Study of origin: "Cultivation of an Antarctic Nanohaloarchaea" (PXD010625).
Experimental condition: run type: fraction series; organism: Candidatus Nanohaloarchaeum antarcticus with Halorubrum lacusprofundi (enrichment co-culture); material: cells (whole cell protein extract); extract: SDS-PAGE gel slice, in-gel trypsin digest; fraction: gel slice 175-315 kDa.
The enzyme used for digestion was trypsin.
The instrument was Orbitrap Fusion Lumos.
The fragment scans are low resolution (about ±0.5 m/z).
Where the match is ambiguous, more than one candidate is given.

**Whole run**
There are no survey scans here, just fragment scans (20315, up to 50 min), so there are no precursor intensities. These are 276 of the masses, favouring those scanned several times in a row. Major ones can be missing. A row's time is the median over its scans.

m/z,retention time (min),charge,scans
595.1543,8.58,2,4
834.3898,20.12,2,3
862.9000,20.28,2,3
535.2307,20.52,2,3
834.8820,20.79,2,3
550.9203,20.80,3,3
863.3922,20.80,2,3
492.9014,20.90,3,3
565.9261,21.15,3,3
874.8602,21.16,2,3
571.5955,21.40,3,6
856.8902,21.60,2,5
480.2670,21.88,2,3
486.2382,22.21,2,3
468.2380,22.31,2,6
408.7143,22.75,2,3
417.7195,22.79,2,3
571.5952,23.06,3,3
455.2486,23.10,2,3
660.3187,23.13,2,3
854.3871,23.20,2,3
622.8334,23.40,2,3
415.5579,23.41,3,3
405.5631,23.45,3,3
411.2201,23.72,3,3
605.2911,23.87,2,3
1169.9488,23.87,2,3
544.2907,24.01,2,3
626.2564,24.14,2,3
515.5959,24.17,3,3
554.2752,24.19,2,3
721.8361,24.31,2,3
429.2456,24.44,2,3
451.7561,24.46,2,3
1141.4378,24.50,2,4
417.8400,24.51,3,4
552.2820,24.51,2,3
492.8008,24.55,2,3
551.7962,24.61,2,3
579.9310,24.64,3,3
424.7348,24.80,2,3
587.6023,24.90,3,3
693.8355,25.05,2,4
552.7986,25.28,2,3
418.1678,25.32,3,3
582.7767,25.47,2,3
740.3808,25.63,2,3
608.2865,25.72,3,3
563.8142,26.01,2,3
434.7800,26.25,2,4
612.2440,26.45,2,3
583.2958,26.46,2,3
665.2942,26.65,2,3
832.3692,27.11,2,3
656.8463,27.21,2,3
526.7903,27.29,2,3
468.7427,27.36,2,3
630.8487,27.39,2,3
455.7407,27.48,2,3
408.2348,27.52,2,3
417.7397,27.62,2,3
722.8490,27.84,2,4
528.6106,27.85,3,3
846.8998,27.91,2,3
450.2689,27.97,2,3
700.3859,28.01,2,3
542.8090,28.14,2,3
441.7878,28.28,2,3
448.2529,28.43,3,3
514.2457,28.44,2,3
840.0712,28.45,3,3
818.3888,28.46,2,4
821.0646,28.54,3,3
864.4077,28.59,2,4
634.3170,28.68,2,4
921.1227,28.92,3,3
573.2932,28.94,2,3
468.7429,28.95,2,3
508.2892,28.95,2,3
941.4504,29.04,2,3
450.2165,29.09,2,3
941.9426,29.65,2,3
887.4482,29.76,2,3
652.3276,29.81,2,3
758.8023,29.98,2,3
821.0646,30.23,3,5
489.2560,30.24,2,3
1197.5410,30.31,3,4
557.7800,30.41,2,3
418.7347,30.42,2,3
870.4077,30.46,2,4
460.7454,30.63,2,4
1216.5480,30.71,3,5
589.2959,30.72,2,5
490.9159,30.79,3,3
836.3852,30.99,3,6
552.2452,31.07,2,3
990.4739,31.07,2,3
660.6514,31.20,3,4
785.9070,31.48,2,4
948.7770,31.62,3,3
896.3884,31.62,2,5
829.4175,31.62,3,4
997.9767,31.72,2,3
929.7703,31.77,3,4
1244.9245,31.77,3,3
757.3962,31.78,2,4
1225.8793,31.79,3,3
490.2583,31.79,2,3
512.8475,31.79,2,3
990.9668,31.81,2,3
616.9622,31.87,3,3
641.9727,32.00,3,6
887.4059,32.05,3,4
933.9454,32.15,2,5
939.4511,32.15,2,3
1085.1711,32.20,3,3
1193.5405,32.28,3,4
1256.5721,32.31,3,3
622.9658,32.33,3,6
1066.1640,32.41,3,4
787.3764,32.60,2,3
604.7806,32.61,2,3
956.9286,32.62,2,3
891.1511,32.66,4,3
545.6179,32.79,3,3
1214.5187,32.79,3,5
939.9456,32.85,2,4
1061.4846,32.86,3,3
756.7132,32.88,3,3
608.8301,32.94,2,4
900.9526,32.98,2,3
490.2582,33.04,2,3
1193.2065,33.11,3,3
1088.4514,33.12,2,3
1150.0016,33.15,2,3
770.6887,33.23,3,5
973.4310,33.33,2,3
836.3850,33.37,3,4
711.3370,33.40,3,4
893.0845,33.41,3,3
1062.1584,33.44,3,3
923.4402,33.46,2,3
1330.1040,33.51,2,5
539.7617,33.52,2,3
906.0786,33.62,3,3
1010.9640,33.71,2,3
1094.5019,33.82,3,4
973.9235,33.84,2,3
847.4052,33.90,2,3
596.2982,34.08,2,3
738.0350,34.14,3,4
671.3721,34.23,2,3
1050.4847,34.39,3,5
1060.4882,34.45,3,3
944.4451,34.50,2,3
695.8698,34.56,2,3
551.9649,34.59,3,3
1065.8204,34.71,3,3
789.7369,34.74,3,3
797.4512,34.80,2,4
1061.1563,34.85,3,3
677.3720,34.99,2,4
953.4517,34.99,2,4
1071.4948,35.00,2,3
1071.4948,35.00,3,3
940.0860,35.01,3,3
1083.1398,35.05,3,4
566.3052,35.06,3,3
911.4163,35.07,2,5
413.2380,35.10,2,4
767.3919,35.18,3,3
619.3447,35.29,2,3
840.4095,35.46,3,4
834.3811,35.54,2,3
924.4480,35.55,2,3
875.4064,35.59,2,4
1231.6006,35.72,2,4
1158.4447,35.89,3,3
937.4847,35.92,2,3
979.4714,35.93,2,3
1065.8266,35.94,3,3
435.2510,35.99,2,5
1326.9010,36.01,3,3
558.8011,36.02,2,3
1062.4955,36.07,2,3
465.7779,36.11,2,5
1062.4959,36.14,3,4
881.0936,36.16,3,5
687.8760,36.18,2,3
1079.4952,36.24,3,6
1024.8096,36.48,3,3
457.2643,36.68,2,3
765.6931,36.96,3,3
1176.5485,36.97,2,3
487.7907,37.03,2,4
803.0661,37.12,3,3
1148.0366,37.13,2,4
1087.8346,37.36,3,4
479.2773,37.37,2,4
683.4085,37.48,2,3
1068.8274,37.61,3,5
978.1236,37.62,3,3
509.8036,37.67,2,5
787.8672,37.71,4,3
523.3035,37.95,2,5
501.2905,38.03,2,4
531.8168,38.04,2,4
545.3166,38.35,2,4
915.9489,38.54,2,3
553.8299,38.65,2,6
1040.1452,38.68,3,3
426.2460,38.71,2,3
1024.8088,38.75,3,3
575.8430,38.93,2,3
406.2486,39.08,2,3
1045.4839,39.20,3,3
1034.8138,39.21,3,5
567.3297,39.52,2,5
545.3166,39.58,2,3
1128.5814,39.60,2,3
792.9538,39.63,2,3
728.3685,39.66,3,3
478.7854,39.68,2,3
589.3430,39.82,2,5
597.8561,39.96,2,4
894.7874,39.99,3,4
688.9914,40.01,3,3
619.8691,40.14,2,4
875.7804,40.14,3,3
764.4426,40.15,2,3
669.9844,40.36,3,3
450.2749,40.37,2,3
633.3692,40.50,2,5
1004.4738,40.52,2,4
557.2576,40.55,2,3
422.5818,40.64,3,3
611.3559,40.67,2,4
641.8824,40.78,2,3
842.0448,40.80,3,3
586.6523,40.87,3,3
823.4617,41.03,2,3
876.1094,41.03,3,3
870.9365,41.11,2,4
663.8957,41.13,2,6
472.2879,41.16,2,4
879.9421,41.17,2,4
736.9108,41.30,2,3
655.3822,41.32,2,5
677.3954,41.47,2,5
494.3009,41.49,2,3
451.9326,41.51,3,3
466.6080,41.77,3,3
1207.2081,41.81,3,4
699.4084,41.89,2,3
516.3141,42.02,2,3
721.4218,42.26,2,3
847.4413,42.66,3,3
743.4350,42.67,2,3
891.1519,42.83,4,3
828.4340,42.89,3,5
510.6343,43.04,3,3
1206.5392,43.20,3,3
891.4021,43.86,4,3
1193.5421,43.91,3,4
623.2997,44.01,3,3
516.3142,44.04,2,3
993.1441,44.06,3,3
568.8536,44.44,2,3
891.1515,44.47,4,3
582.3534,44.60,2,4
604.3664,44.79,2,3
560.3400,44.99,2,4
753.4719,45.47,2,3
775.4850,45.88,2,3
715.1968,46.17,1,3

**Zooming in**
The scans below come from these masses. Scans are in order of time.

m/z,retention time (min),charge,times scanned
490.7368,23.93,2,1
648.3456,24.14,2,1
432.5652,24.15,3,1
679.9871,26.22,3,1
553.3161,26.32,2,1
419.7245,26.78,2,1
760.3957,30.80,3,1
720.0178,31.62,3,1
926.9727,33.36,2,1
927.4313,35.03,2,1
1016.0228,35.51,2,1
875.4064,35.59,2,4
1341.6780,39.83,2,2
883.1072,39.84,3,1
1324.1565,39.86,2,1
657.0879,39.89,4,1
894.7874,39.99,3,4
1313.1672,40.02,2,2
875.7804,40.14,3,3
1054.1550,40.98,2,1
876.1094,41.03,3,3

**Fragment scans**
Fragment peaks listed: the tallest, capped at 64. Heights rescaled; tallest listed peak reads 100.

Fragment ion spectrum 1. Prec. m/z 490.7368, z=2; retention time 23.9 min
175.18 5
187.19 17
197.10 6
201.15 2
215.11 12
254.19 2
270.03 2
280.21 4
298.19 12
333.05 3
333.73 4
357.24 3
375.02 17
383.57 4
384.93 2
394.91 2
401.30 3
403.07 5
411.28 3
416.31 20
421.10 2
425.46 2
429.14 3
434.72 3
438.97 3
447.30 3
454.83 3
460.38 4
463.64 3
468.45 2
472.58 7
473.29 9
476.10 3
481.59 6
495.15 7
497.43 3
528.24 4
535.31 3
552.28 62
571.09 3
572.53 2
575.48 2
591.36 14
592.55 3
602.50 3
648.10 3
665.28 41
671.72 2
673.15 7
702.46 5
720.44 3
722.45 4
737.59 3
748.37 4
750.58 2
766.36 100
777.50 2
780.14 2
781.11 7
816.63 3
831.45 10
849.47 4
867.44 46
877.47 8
What each peak is: 175.18: y1, 495.15: y3, 552.28: y4, 665.28: y5, 766.36: y6, 867.44: y7, 215.11: b2, 748.37: y6-18, 849.47: y7-18, 197.10: b2-18, 298.19: b3-18, 411.28: b4-18, 187.19: a2, 401.30: a4
First choice: ITTLGC[Carbamidomethyl]C[Carbamidomethyl]R
Posterior probability: 99%

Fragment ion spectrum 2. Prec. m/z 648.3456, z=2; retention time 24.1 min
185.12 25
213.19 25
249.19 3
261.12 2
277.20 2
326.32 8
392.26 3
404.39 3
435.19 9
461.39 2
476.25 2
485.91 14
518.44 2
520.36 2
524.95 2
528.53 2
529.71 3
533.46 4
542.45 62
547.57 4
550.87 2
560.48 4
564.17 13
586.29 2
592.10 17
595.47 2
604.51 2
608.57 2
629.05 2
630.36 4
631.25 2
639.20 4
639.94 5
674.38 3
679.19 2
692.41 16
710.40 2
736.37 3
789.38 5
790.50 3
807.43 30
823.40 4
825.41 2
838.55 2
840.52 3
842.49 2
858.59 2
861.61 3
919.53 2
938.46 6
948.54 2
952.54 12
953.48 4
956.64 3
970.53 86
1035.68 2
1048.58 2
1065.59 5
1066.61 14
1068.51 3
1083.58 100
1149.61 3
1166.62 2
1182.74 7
What each peak is: 435.19: y4, 564.17: y5, 692.41: y6, 807.43: y7, 404.39: y7(2+), 970.53: y8, 485.91: y8(2+), 1083.58: y9, 542.45: y9(2+), 1182.74: y10, 592.10: y10(2+), 213.19: b2, 326.32: b3, 604.51: b5, 861.61: b7, 948.54: b8, 1149.61: b10, 674.38: y6-18, 789.38: y7-18, 952.54: y8-18, 1065.59: y9-18, 1066.61: y9-17, 185.12: a2, 461.39: a4, 790.50: y7-18 M+1
First choice: LVIYDKESSNK
Posterior probability: 99%

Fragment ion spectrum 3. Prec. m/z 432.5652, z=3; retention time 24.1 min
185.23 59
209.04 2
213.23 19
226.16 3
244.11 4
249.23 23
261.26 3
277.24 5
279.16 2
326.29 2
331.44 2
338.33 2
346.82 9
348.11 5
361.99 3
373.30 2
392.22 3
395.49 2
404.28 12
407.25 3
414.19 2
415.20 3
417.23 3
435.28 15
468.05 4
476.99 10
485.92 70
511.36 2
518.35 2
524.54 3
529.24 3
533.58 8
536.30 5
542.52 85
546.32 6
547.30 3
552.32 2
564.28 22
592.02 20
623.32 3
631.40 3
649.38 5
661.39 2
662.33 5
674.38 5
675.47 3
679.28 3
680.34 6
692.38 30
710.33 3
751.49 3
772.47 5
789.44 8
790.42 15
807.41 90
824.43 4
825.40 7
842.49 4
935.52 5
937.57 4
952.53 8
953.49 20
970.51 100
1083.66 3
Same neutral mass as scan 2, at another charge and at about the same time. Recurring here: scan 2's y6, y7, y7(2+), y8, y8(2+), y9, y9(2+) and y10(2+).
What each peak is: 261.26: y2, 435.28: y4, 564.28: y5, 692.38: y6, 346.82: y6(2+), 807.41: y7, 404.28: y7(2+), 970.51: y8, 485.92: y8(2+), 1083.66: y9, 542.52: y9(2+), 592.02: y10(2+), 213.23: b2, 326.29: b3, 518.35: b9(2+), 417.23: y4-18, 546.32: y5-18, 674.38: y6-18, 789.44: y7-18, 790.42: y7-17, 953.49: y8-17, 476.99: y8-18(2+), 185.23: a2, 675.47: y6-18 M+1
First choice: LVIYDKESSNK
Posterior probability: 99%

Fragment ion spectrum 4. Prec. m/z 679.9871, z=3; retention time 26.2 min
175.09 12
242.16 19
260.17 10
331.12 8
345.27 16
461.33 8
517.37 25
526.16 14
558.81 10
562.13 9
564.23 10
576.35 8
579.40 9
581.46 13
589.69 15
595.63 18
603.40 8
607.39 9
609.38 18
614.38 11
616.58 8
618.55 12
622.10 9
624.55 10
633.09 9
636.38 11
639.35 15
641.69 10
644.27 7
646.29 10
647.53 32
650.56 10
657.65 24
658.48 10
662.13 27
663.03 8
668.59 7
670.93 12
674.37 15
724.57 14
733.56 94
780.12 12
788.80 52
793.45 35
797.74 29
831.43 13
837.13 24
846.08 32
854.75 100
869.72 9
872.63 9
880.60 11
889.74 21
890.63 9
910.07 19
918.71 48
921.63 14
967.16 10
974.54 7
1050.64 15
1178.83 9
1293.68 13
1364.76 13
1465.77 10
What each peak is: 175.09: y1, 345.27: y3, 517.37: y5, 793.45: y7, 921.63: y8, 461.33: y8(2+), 1050.64: y9, 1178.83: y10, 1293.68: y11, 647.53: y11(2+), 1364.76: y12, 1465.77: y13, 733.56: y13(2+), 797.74: y14(2+), 854.75: y15(2+), 918.71: y17(2+), 260.17: b3, 331.12: b4, 674.37: b7, 724.57: y13-18(2+), 242.16: b3-18, 614.38: b12-18(2+), 670.93: b13-18(2+)
First choice: DSGANQTADQEKLYGDAVR
Posterior probability: 99%

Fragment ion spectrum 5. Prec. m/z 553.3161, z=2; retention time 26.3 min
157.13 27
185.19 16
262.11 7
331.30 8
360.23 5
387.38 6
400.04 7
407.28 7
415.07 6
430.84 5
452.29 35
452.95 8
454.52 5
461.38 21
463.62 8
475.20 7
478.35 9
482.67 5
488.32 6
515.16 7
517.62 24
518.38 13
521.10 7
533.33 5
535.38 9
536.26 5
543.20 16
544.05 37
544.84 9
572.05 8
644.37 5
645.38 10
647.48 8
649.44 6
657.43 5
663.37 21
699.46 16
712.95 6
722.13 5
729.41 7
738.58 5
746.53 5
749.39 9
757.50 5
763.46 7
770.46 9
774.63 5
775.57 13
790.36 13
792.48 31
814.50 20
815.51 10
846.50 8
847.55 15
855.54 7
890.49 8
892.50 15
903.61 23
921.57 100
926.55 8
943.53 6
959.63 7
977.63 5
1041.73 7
What each peak is: 407.28: y3, 478.35: y4, 663.37: y6, 792.48: y7, 921.57: y8, 185.19: b2, 699.46: b7, 846.50: b8, 959.63: b9, 775.57: y7-17, 903.61: y8-18, 452.29: y8-18(2+), 157.13: a2, 461.38: y8(2+) or y4-17, 544.05: precursor-18(2+)
First choice: AIEEGKAFLK
Posterior probability: 99%

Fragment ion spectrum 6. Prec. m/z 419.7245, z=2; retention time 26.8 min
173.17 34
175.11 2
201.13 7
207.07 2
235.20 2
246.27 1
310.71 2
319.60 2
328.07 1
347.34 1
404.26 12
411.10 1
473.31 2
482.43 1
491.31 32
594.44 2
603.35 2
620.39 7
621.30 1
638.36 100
What each peak is: 175.11: y1, 404.26: y4, 491.31: y5, 638.36: y6, 201.13: b2, 620.39: y6-18, 173.17: a2
First choice: SIFSGTAR
Posterior probability: 99%

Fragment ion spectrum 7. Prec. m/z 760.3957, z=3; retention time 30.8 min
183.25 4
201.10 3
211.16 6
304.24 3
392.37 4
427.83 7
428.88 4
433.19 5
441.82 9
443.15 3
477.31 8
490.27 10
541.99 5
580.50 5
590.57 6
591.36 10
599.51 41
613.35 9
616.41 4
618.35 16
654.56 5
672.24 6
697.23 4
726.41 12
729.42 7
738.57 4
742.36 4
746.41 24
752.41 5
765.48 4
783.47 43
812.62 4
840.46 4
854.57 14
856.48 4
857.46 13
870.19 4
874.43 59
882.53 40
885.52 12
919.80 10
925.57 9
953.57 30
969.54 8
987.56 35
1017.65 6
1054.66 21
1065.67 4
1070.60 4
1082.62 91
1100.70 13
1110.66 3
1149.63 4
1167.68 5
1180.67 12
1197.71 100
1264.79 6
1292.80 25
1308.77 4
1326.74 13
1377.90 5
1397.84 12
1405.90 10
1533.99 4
What each peak is: 304.24: y2, 433.19: y3, 490.27: y4, 618.35: y5, 746.41: y6, 874.43: y7, 987.56: y8, 1100.70: y9, 1197.71: y10, 599.51: y10(2+), 1326.74: y11, 1397.84: y12, 613.35: b5, 726.41: b6, 783.47: b7, 392.37: b7(2+), 882.53: b8, 441.82: b8(2+), 953.57: b9, 477.31: b9(2+), 1082.62: b10, 541.99: b10(2+), 1292.80: b12, 1405.90: b13, 1533.99: b14, 729.42: y6-17, 856.48: y7-18, 857.46: y7-17, 969.54: y8-18, 1180.67: y10-17, 1308.77: y11-18, 765.48: b7-18, 1065.67: b10-17, 854.57: a8, 925.57: a9, 1054.66: a10
First choice: NRVNELGVAEPLIQQQGEER
Posterior probability: 99%

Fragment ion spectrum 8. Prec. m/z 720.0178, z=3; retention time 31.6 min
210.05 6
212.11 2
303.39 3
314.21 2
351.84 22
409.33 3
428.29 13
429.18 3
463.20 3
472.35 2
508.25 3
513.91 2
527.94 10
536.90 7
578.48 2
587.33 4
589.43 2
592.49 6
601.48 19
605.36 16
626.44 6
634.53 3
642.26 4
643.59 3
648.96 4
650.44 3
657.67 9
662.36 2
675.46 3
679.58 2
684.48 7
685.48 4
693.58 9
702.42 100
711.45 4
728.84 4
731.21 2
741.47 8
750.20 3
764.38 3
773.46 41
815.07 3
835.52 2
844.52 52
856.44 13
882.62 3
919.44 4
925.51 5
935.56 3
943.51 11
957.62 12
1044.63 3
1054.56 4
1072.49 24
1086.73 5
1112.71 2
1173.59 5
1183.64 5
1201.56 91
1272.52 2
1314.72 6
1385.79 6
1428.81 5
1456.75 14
What each peak is: 409.33: y3, 605.36: y5, 303.39: y5(2+), 702.42: y6, 351.84: y6(2+), 773.46: y7, 844.52: y8, 957.62: y9, 1086.73: y10, 428.29: b4, 626.44: b6, 741.47: b7, 856.44: b8, 943.51: b9, 472.35: b9(2+), 1072.49: b10, 536.90: b10(2+), 1201.56: b11, 601.48: b11(2+), 1314.72: b12, 657.67: b12(2+), 1385.79: b13, 693.58: b13(2+), 1456.75: b14, 728.84: b14(2+), 587.33: y5-18, 925.51: b9-18, 1054.56: b10-18, 527.94: b10-18(2+), 1183.64: b11-18, 429.18: b4 M+1
First choice: RVGDPTDDSEEIAAPPVSFR
Posterior probability: 99%

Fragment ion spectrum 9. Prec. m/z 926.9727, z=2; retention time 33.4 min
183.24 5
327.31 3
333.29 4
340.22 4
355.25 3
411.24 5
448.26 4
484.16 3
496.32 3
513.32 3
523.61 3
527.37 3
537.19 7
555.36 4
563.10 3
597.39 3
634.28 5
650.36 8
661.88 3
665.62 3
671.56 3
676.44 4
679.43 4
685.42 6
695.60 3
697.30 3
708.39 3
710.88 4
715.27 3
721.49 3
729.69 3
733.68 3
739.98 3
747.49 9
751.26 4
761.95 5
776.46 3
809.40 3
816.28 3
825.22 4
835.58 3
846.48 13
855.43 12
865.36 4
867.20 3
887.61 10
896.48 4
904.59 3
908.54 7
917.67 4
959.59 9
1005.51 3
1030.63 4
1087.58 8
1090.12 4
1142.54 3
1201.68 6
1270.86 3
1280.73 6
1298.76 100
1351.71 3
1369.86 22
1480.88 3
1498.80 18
What each peak is: 333.29: y3, 448.26: y4, 747.49: y7, 846.48: y8, 959.59: y9, 1030.63: y10, 1087.58: y11, 1298.76: y13, 1369.86: y14, 685.42: y14(2+), 1498.80: y15, 855.43: y17(2+), 355.25: b4, 484.16: b5, 555.36: b6, 1280.73: y13-18, 1351.71: y14-18, 1480.88: y15-18, 327.31: a4, 527.37: a6
First choice: GSPIEAPNGAIVLADDTGR
Posterior probability: 99%

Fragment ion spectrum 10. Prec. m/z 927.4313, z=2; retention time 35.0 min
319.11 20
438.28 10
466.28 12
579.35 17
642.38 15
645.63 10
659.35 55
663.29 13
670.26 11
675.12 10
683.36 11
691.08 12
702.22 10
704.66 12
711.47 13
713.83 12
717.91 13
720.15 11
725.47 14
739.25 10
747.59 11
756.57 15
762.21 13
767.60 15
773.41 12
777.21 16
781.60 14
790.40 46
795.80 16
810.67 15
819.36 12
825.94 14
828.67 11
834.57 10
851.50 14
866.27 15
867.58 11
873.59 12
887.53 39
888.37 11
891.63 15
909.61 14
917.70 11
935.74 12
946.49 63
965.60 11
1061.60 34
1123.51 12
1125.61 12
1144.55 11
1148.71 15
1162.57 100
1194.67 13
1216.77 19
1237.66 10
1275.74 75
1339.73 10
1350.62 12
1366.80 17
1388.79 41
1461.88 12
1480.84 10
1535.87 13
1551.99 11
What each peak is: nothing assigned
First choice: none found

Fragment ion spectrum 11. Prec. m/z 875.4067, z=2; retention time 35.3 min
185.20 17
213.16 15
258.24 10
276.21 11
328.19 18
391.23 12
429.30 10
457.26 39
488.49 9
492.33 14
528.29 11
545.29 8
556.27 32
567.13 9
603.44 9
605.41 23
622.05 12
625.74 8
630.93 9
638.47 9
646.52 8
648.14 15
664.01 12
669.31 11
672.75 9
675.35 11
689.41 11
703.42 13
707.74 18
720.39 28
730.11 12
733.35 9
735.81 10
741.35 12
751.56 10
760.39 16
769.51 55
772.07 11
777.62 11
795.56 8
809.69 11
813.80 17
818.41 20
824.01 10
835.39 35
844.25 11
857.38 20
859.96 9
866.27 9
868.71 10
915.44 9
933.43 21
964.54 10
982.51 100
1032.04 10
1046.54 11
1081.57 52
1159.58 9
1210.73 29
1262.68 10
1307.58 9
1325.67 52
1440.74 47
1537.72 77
What each peak is: 276.21: y2, 391.23: y3, 492.33: y4, 605.41: y5, 720.39: y6, 835.39: y7, 982.51: y8, 1081.57: y9, 1210.73: y10, 1325.67: y11, 1440.74: y12, 1537.72: y13, 769.51: y13(2+), 213.16: b2, 669.31: b6, 915.44: b8, 258.24: y2-18, 703.42: y6-17, 818.41: y7-17, 964.54: y8-18, 185.20: a2
First choice: IVPDDEVFDDLTDEK
Posterior probability: 99%

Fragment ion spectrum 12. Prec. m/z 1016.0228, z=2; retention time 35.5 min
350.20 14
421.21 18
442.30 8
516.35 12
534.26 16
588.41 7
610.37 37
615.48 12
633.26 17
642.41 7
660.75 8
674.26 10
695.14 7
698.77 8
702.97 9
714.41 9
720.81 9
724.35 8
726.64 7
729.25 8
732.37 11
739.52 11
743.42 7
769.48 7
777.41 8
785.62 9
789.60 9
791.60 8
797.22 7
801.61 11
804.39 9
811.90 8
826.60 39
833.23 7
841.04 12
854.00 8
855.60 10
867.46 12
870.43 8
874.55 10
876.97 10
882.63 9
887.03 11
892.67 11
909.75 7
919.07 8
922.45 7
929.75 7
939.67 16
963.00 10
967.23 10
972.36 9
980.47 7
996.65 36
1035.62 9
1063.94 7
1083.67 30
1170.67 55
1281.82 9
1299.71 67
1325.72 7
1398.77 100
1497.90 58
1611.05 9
What each peak is: 442.30: y4, 610.37: y6, 739.52: y7, 826.60: y8, 939.67: y9, 996.65: y10, 1083.67: y11, 1170.67: y12, 1299.71: y13, 1398.77: y14, 1497.90: y15, 1611.05: y16, 350.20: b3, 421.21: b4, 534.26: b5, 633.26: b6, 732.37: b7, 1035.62: b10, 922.45: y9-17, 797.22: y16-18(2+), 516.35: b5-18, 615.48: b6-18, 714.41: b7-18
First choice: SFDALVVESSGISEPAPVAR
Posterior probability: 99%

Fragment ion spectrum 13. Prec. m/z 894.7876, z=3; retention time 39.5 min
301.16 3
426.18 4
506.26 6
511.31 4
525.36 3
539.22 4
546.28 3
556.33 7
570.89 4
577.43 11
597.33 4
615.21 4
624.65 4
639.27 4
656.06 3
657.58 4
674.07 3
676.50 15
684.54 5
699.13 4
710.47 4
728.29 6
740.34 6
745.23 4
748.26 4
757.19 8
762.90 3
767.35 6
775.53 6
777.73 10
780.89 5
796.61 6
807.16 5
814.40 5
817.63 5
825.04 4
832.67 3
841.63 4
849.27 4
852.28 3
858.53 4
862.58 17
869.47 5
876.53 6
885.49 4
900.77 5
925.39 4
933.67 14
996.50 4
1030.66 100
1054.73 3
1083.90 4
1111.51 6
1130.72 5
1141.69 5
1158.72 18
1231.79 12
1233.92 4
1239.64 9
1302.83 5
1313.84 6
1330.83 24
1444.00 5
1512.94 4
What each peak is: 577.43: y5, 676.50: y6, 775.53: y7, 862.58: y8, 933.67: y9, 1030.66: y10, 1158.72: y11, 1330.83: y12, 1444.00: y13, 556.33: b6, 996.50: b11, 1111.51: b12, 1239.64: b13, 762.90: b15(2+), 1141.69: y11-17, 777.73: y14-18(2+), 710.47: b8-18
First choice: IEGANATAGPNDQLD[Carbamidomethyl]QPASVVAFLAR
Posterior probability: 90%

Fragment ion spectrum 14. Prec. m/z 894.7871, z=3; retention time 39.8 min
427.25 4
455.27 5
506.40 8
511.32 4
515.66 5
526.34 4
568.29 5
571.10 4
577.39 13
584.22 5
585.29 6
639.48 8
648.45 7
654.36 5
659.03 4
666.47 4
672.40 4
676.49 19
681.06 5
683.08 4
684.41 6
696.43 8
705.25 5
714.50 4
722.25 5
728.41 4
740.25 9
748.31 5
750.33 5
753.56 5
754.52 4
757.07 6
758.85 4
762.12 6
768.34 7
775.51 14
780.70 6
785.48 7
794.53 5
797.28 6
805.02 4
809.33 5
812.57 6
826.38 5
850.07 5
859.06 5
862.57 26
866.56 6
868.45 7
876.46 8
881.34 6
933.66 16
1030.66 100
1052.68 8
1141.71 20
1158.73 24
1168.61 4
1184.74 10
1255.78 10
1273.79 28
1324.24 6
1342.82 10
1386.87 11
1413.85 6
What each peak is: 506.40: y4, 577.39: y5, 676.49: y6, 775.51: y7, 862.57: y8, 933.66: y9, 1030.66: y10, 1158.73: y11, 1273.79: y12, 1386.87: y13, 714.50: b7, 785.48: b8, 1168.61: b12, 1141.71: y11-17, 1255.78: y12-18, 696.43: b7-18 or b14-18(2+)
First choice: [Carbamidomethyl]-IEGANATAGPNDQLDQPASVVAFLAR
Posterior probability: 30%
Other candidates: IEGANATAGPND[Carbamidomethyl]QLDQPASVVAFLAR [25%]; IE[Carbamidomethyl]GANATAGPNDQLDQPASVVAFLAR [15%]
The peaks do not settle the modification site.

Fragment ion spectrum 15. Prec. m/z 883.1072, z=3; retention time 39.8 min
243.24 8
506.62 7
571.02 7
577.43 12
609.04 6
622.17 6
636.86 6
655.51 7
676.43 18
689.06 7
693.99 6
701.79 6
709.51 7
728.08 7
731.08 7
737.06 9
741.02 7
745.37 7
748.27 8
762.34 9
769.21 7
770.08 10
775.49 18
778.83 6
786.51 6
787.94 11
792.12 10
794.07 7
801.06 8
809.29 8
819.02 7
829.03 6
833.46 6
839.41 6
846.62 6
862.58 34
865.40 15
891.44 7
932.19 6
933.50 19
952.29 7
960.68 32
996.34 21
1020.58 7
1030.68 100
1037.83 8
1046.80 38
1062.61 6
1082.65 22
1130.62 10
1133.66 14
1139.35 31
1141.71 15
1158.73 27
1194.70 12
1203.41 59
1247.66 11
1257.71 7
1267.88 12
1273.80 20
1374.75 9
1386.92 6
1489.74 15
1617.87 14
Relative to scan 13, the neutral mass is about 35.04 Da lighter. Recurring here: scan 13's y5, y6, y7, y8, y9, y10 and y11. Moved by the same mass, divided by the ion's charge: scan 13's b15(2+) to 745.37.
What each peak is: 577.43: y5, 676.43: y6, 775.49: y7, 862.58: y8, 933.50: y9, 1030.68: y10, 1158.73: y11, 1273.80: y12, 1386.92: y13, 693.99: y13(2+), 932.19: y17(2+), 960.68: y18(2+), 996.34: y19(2+), 1046.80: y20(2+), 1139.35: y22(2+), 1203.41: y24(2+), 1267.88: y25(2+), 243.24: b2, 1133.66: b12, 1374.75: b14, 1489.74: b15, 745.37: b15(2+), 1617.87: b16, 1141.71: y11-17, 865.40: b10-17, 1062.61: b22-18(2+)
First choice: IEGANATAGPNDQLDQPASVVAFLAR + a sodium ion in place of a proton (+21.982 Da) (site open)
Posterior probability: 90%

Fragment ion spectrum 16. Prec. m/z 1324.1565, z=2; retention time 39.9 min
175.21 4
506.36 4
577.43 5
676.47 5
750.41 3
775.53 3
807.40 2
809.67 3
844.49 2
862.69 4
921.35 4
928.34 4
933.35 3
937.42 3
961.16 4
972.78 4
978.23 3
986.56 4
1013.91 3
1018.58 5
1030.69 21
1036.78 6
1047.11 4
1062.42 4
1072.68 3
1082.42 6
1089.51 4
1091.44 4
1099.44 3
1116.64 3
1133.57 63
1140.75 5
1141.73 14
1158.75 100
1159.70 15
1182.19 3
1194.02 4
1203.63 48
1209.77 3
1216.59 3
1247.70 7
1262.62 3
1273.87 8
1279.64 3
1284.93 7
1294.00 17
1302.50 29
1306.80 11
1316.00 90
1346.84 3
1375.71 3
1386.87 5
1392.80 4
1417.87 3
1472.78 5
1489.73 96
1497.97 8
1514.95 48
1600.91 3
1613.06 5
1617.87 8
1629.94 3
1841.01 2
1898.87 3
The same neutral mass as scan 15, at another charge and at about the same time. A modification may sit on another residue here, which would move the fragments between the two sites. The peaks in common include that scan's y5, y6, y7, y8, y10, y11, y12 and y13.
What each peak is: 175.21: y1, 506.36: y4, 577.43: y5, 676.47: y6, 775.53: y7, 862.69: y8, 1030.69: y10, 1158.75: y11, 1273.87: y12, 1386.87: y13, 1514.95: y14, 1629.94: y15, 1841.01: y17, 750.41: b8, 807.40: b9, 1018.58: b11, 1133.57: b12, 1489.73: b15, 1617.87: b16, 844.49: y8-18, 1140.75: y11-18, 1141.73: y11-17, 1497.97: y14-17, 1116.64: b12-17, 1472.78: b15-17, 1600.91: b16-17, 1159.70: y11 M+1
First choice: IEGANATAGPNDQLDQPASVVAFLAR, carrying a sodium ion in place of a proton (+21.982 Da) at an undetermined site
Posterior probability: 90%

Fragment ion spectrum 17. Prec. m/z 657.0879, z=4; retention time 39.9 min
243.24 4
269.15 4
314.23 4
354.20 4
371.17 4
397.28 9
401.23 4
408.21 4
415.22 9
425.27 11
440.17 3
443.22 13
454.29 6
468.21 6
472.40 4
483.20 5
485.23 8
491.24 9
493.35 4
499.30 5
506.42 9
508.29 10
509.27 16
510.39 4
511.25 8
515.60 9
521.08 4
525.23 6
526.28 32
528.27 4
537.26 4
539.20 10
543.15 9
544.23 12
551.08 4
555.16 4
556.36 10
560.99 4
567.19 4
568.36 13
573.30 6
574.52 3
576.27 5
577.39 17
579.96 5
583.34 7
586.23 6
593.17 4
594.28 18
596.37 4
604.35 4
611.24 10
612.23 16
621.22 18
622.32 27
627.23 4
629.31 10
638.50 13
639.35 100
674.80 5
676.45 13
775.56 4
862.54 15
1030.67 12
Compared with scan 13, the neutral mass is about 57.02 Da lighter. The peaks in common include scan 13's b6, y5, y6, y7, y8 and y10.
What each peak is: 506.42: y4, 577.39: y5, 676.45: y6, 775.56: y7, 862.54: y8, 1030.67: y10, 579.96: y11(2+), 243.24: b2, 371.17: b4, 485.23: b5, 556.36: b6, 468.21: b5-17, 539.20: b6-17, 639.35: b7-18
First choice: IEGANATAGPNDQLDQPASVVAFLAR
Posterior probability: 90%

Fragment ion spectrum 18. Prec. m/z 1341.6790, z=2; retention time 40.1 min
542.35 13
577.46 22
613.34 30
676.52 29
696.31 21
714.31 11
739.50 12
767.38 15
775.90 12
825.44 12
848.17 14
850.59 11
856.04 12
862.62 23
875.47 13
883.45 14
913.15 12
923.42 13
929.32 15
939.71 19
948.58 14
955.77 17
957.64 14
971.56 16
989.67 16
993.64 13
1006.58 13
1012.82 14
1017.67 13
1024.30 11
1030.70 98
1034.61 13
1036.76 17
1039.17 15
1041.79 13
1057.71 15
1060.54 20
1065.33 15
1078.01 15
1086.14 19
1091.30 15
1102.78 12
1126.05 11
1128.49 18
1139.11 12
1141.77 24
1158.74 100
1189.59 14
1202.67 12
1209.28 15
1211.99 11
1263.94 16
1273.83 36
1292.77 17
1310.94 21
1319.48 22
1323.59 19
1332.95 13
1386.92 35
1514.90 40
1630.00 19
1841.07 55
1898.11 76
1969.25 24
What each peak is: 577.46: y5, 676.52: y6, 862.62: y8, 1030.70: y10, 1158.74: y11, 1273.83: y12, 1386.92: y13, 1514.90: y14, 1630.00: y15, 1841.07: y17, 1898.11: y18, 1969.25: y19, 542.35: b5, 613.34: b6, 714.31: b7, 939.71: b10, 1141.77: y11-17, 767.38: b8-18, 825.44: b9-17, 1332.95: precursor-18(2+)
First choice: [Carbamidomethyl]-IEGANATAGPNDQLDQPASVVAFLAR
Posterior probability: 35%
Other candidates: IE[Carbamidomethyl]GANATAGPNDQLDQPASVVAFLAR [30%]
The peaks do not settle the modification site.

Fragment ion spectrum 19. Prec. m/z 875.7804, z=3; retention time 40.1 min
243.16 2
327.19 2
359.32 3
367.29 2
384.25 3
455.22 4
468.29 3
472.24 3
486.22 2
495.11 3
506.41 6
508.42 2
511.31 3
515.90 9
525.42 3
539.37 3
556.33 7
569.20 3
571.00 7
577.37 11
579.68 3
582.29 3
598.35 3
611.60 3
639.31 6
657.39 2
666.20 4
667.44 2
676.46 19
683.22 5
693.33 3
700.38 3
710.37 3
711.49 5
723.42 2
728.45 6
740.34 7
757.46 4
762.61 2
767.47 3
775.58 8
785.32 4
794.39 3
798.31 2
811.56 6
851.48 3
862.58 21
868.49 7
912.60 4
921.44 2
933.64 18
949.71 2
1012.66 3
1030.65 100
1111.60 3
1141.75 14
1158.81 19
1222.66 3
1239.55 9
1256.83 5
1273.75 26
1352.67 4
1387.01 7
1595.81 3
The same neutral mass as scan 17, in a different charge state and at about the same time. Recurring here: that scan's b2, b6, y4, y5, y6, y7, y8 and y10.
What each peak is: 359.32: y3, 506.41: y4, 577.37: y5, 676.46: y6, 775.58: y7, 862.58: y8, 933.64: y9, 1030.65: y10, 515.90: y10(2+), 1158.81: y11, 1273.75: y12, 949.71: y18(2+), 243.16: b2, 556.33: b6, 657.39: b7, 728.45: b8, 785.32: b9, 1111.60: b12, 1239.55: b13, 1352.67: b14, 1595.81: b16, 1012.66: y10-18, 1141.75: y11-17, 468.29: b5-17, 539.37: b6-17, 639.31: b7-18, 710.37: b8-18, 767.47: b9-18, 700.38: a8
First choice: IEGANATAGPNDQLDQPASVVAFLAR
Posterior probability: 99%

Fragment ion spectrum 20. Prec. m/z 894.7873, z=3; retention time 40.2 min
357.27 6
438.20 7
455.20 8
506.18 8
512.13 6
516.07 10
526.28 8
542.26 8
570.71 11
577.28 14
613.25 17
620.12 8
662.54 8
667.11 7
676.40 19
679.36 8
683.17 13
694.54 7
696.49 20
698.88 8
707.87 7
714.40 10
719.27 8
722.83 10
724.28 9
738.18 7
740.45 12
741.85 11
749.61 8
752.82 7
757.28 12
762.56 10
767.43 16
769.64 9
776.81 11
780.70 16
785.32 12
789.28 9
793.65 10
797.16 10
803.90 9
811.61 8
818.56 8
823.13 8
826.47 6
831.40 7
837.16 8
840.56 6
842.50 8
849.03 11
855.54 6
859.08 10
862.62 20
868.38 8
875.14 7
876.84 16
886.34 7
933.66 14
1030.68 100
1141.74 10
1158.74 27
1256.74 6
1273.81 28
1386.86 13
The same precursor as scan 13. A modification may sit on another residue here, which would move the fragments between the two sites. The peaks in common include that scan's y5, y6, y8, y9, y10 and y11.
What each peak is: 577.28: y5, 676.40: y6, 862.62: y8, 933.66: y9, 1030.68: y10, 516.07: y10(2+), 1158.74: y11, 1273.81: y12, 1386.86: y13, 357.27: b3, 542.26: b5, 613.25: b6, 714.40: b7, 785.32: b8, 842.50: b9, 1141.74: y11-17, 767.43: b8-18, 696.49: b14-18(2+) or b7-18
First choice: [Carbamidomethyl]-IEGANATAGPNDQLDQPASVVAFLAR
Posterior probability: 65%
Other candidates: IE[Carbamidomethyl]GANATAGPNDQLDQPASVVAFLAR [10%]
The peaks do not settle the modification site.

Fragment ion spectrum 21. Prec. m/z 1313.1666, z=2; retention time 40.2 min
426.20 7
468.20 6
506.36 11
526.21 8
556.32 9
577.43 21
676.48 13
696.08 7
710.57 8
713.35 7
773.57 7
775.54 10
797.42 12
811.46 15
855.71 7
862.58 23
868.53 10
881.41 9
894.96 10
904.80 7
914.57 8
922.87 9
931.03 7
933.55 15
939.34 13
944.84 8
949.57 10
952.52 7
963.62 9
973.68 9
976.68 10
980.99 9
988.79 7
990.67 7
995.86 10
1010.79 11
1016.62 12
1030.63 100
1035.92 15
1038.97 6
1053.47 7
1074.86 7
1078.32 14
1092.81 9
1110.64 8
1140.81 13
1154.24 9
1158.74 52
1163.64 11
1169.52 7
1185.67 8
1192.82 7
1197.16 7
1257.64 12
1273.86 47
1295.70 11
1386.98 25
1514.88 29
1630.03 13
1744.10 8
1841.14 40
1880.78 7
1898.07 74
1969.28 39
The same neutral mass as scan 19, at another charge and at about the same time. Recurring here: that scan's y6, y7, y8, y9, y10, y11, y12 and y18(2+).
What each peak is: 506.36: y4, 577.43: y5, 676.48: y6, 775.54: y7, 862.58: y8, 933.55: y9, 1030.63: y10, 1158.74: y11, 1273.86: y12, 1386.98: y13, 1514.88: y14, 1630.03: y15, 1744.10: y16, 1841.14: y17, 1898.07: y18, 949.57: y18(2+), 1969.28: y19, 1035.92: y20(2+), 1163.64: y23(2+), 556.32: b6, 1140.81: y11-18, 468.20: b5-17, 710.57: b8-18
First choice: IEGANATAGPNDQLDQPASVVAFLAR
Posterior probability: 99%

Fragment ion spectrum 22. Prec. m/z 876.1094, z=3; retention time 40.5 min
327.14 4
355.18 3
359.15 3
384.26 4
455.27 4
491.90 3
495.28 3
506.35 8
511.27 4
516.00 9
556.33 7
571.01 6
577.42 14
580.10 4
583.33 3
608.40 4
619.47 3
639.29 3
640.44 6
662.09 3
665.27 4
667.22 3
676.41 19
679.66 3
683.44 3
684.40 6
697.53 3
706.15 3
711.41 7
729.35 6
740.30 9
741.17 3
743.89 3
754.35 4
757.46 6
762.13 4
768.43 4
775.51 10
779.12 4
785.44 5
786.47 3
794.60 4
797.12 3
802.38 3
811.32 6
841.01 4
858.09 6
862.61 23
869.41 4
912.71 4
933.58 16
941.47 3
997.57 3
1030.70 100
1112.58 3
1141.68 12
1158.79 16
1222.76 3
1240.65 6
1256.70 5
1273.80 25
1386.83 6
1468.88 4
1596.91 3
What each peak is: 506.35: y4, 577.42: y5, 676.41: y6, 775.51: y7, 862.61: y8, 933.58: y9, 1030.70: y10, 516.00: y10(2+), 1158.79: y11, 1273.80: y12, 1386.83: y13, 729.35: b8, 997.57: b11, 1112.58: b12, 1240.65: b13, 1596.91: b16, 1141.68: y11-17, 1256.70: y12-17, 640.44: b7-18, 711.41: b8-18, 768.43: b9-18
First choice: IEGAN[Deamidated]ATAGPNDQLDQPASVVAFLAR
Posterior probability: 45%
Other candidates: IEGANATAGPN[Deamidated]DQLDQPASVVAFLAR [30%]
The peaks do not settle the modification site.

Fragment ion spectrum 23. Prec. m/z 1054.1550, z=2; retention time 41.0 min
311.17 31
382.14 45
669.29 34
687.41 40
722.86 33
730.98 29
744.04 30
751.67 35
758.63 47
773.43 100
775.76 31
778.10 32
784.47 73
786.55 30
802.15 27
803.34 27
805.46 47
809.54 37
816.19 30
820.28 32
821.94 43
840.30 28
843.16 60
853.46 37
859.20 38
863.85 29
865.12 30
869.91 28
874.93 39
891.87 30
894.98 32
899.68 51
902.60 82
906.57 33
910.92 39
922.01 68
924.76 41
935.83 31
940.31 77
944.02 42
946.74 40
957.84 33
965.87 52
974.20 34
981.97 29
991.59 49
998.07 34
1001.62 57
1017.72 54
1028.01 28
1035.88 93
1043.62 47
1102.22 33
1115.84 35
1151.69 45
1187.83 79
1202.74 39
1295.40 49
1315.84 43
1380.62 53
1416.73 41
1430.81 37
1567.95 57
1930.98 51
What each peak is: nothing assigned
First choice: no confident match

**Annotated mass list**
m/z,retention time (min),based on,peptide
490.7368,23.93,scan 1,ITTLGC[Carbamidomethyl]C[Carbamidomethyl]R
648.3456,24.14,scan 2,LVIYDKESSNK
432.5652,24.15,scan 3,LVIYDKESSNK
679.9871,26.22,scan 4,DSGANQTADQEKLYGDAVR
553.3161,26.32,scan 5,AIEEGKAFLK
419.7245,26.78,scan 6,SIFSGTAR
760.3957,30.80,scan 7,NRVNELGVAEPLIQQQGEER
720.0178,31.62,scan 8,RVGDPTDDSEEIAAPPVSFR
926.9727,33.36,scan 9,GSPIEAPNGAIVLADDTGR
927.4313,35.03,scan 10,unassigned
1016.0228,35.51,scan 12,SFDALVVESSGISEPAPVAR
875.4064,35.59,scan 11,IVPDDEVFDDLTDEK
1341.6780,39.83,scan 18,[Carbamidomethyl]-IEGANATAGPNDQLDQPASVVAFLAR (only a guess)
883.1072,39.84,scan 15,IEGANATAGPNDQLDQPASVVAFLAR + a sodium ion in place of a proton (+21.982 Da) (site open)
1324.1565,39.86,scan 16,"IEGANATAGPNDQLDQPASVVAFLAR, carrying a sodium ion in place of a proton (+21.982 Da) at an undetermined site"
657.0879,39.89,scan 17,IEGANATAGPNDQLDQPASVVAFLAR
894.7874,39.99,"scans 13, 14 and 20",IEGANATAGPNDQLD[Carbamidomethyl]QPASVVAFLAR
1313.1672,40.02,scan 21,IEGANATAGPNDQLDQPASVVAFLAR
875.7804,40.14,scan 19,IEGANATAGPNDQLDQPASVVAFLAR
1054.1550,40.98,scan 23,unassigned
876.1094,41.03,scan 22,IEGAN[Deamidated]ATAGPNDQLDQPASVVAFLAR (only a guess)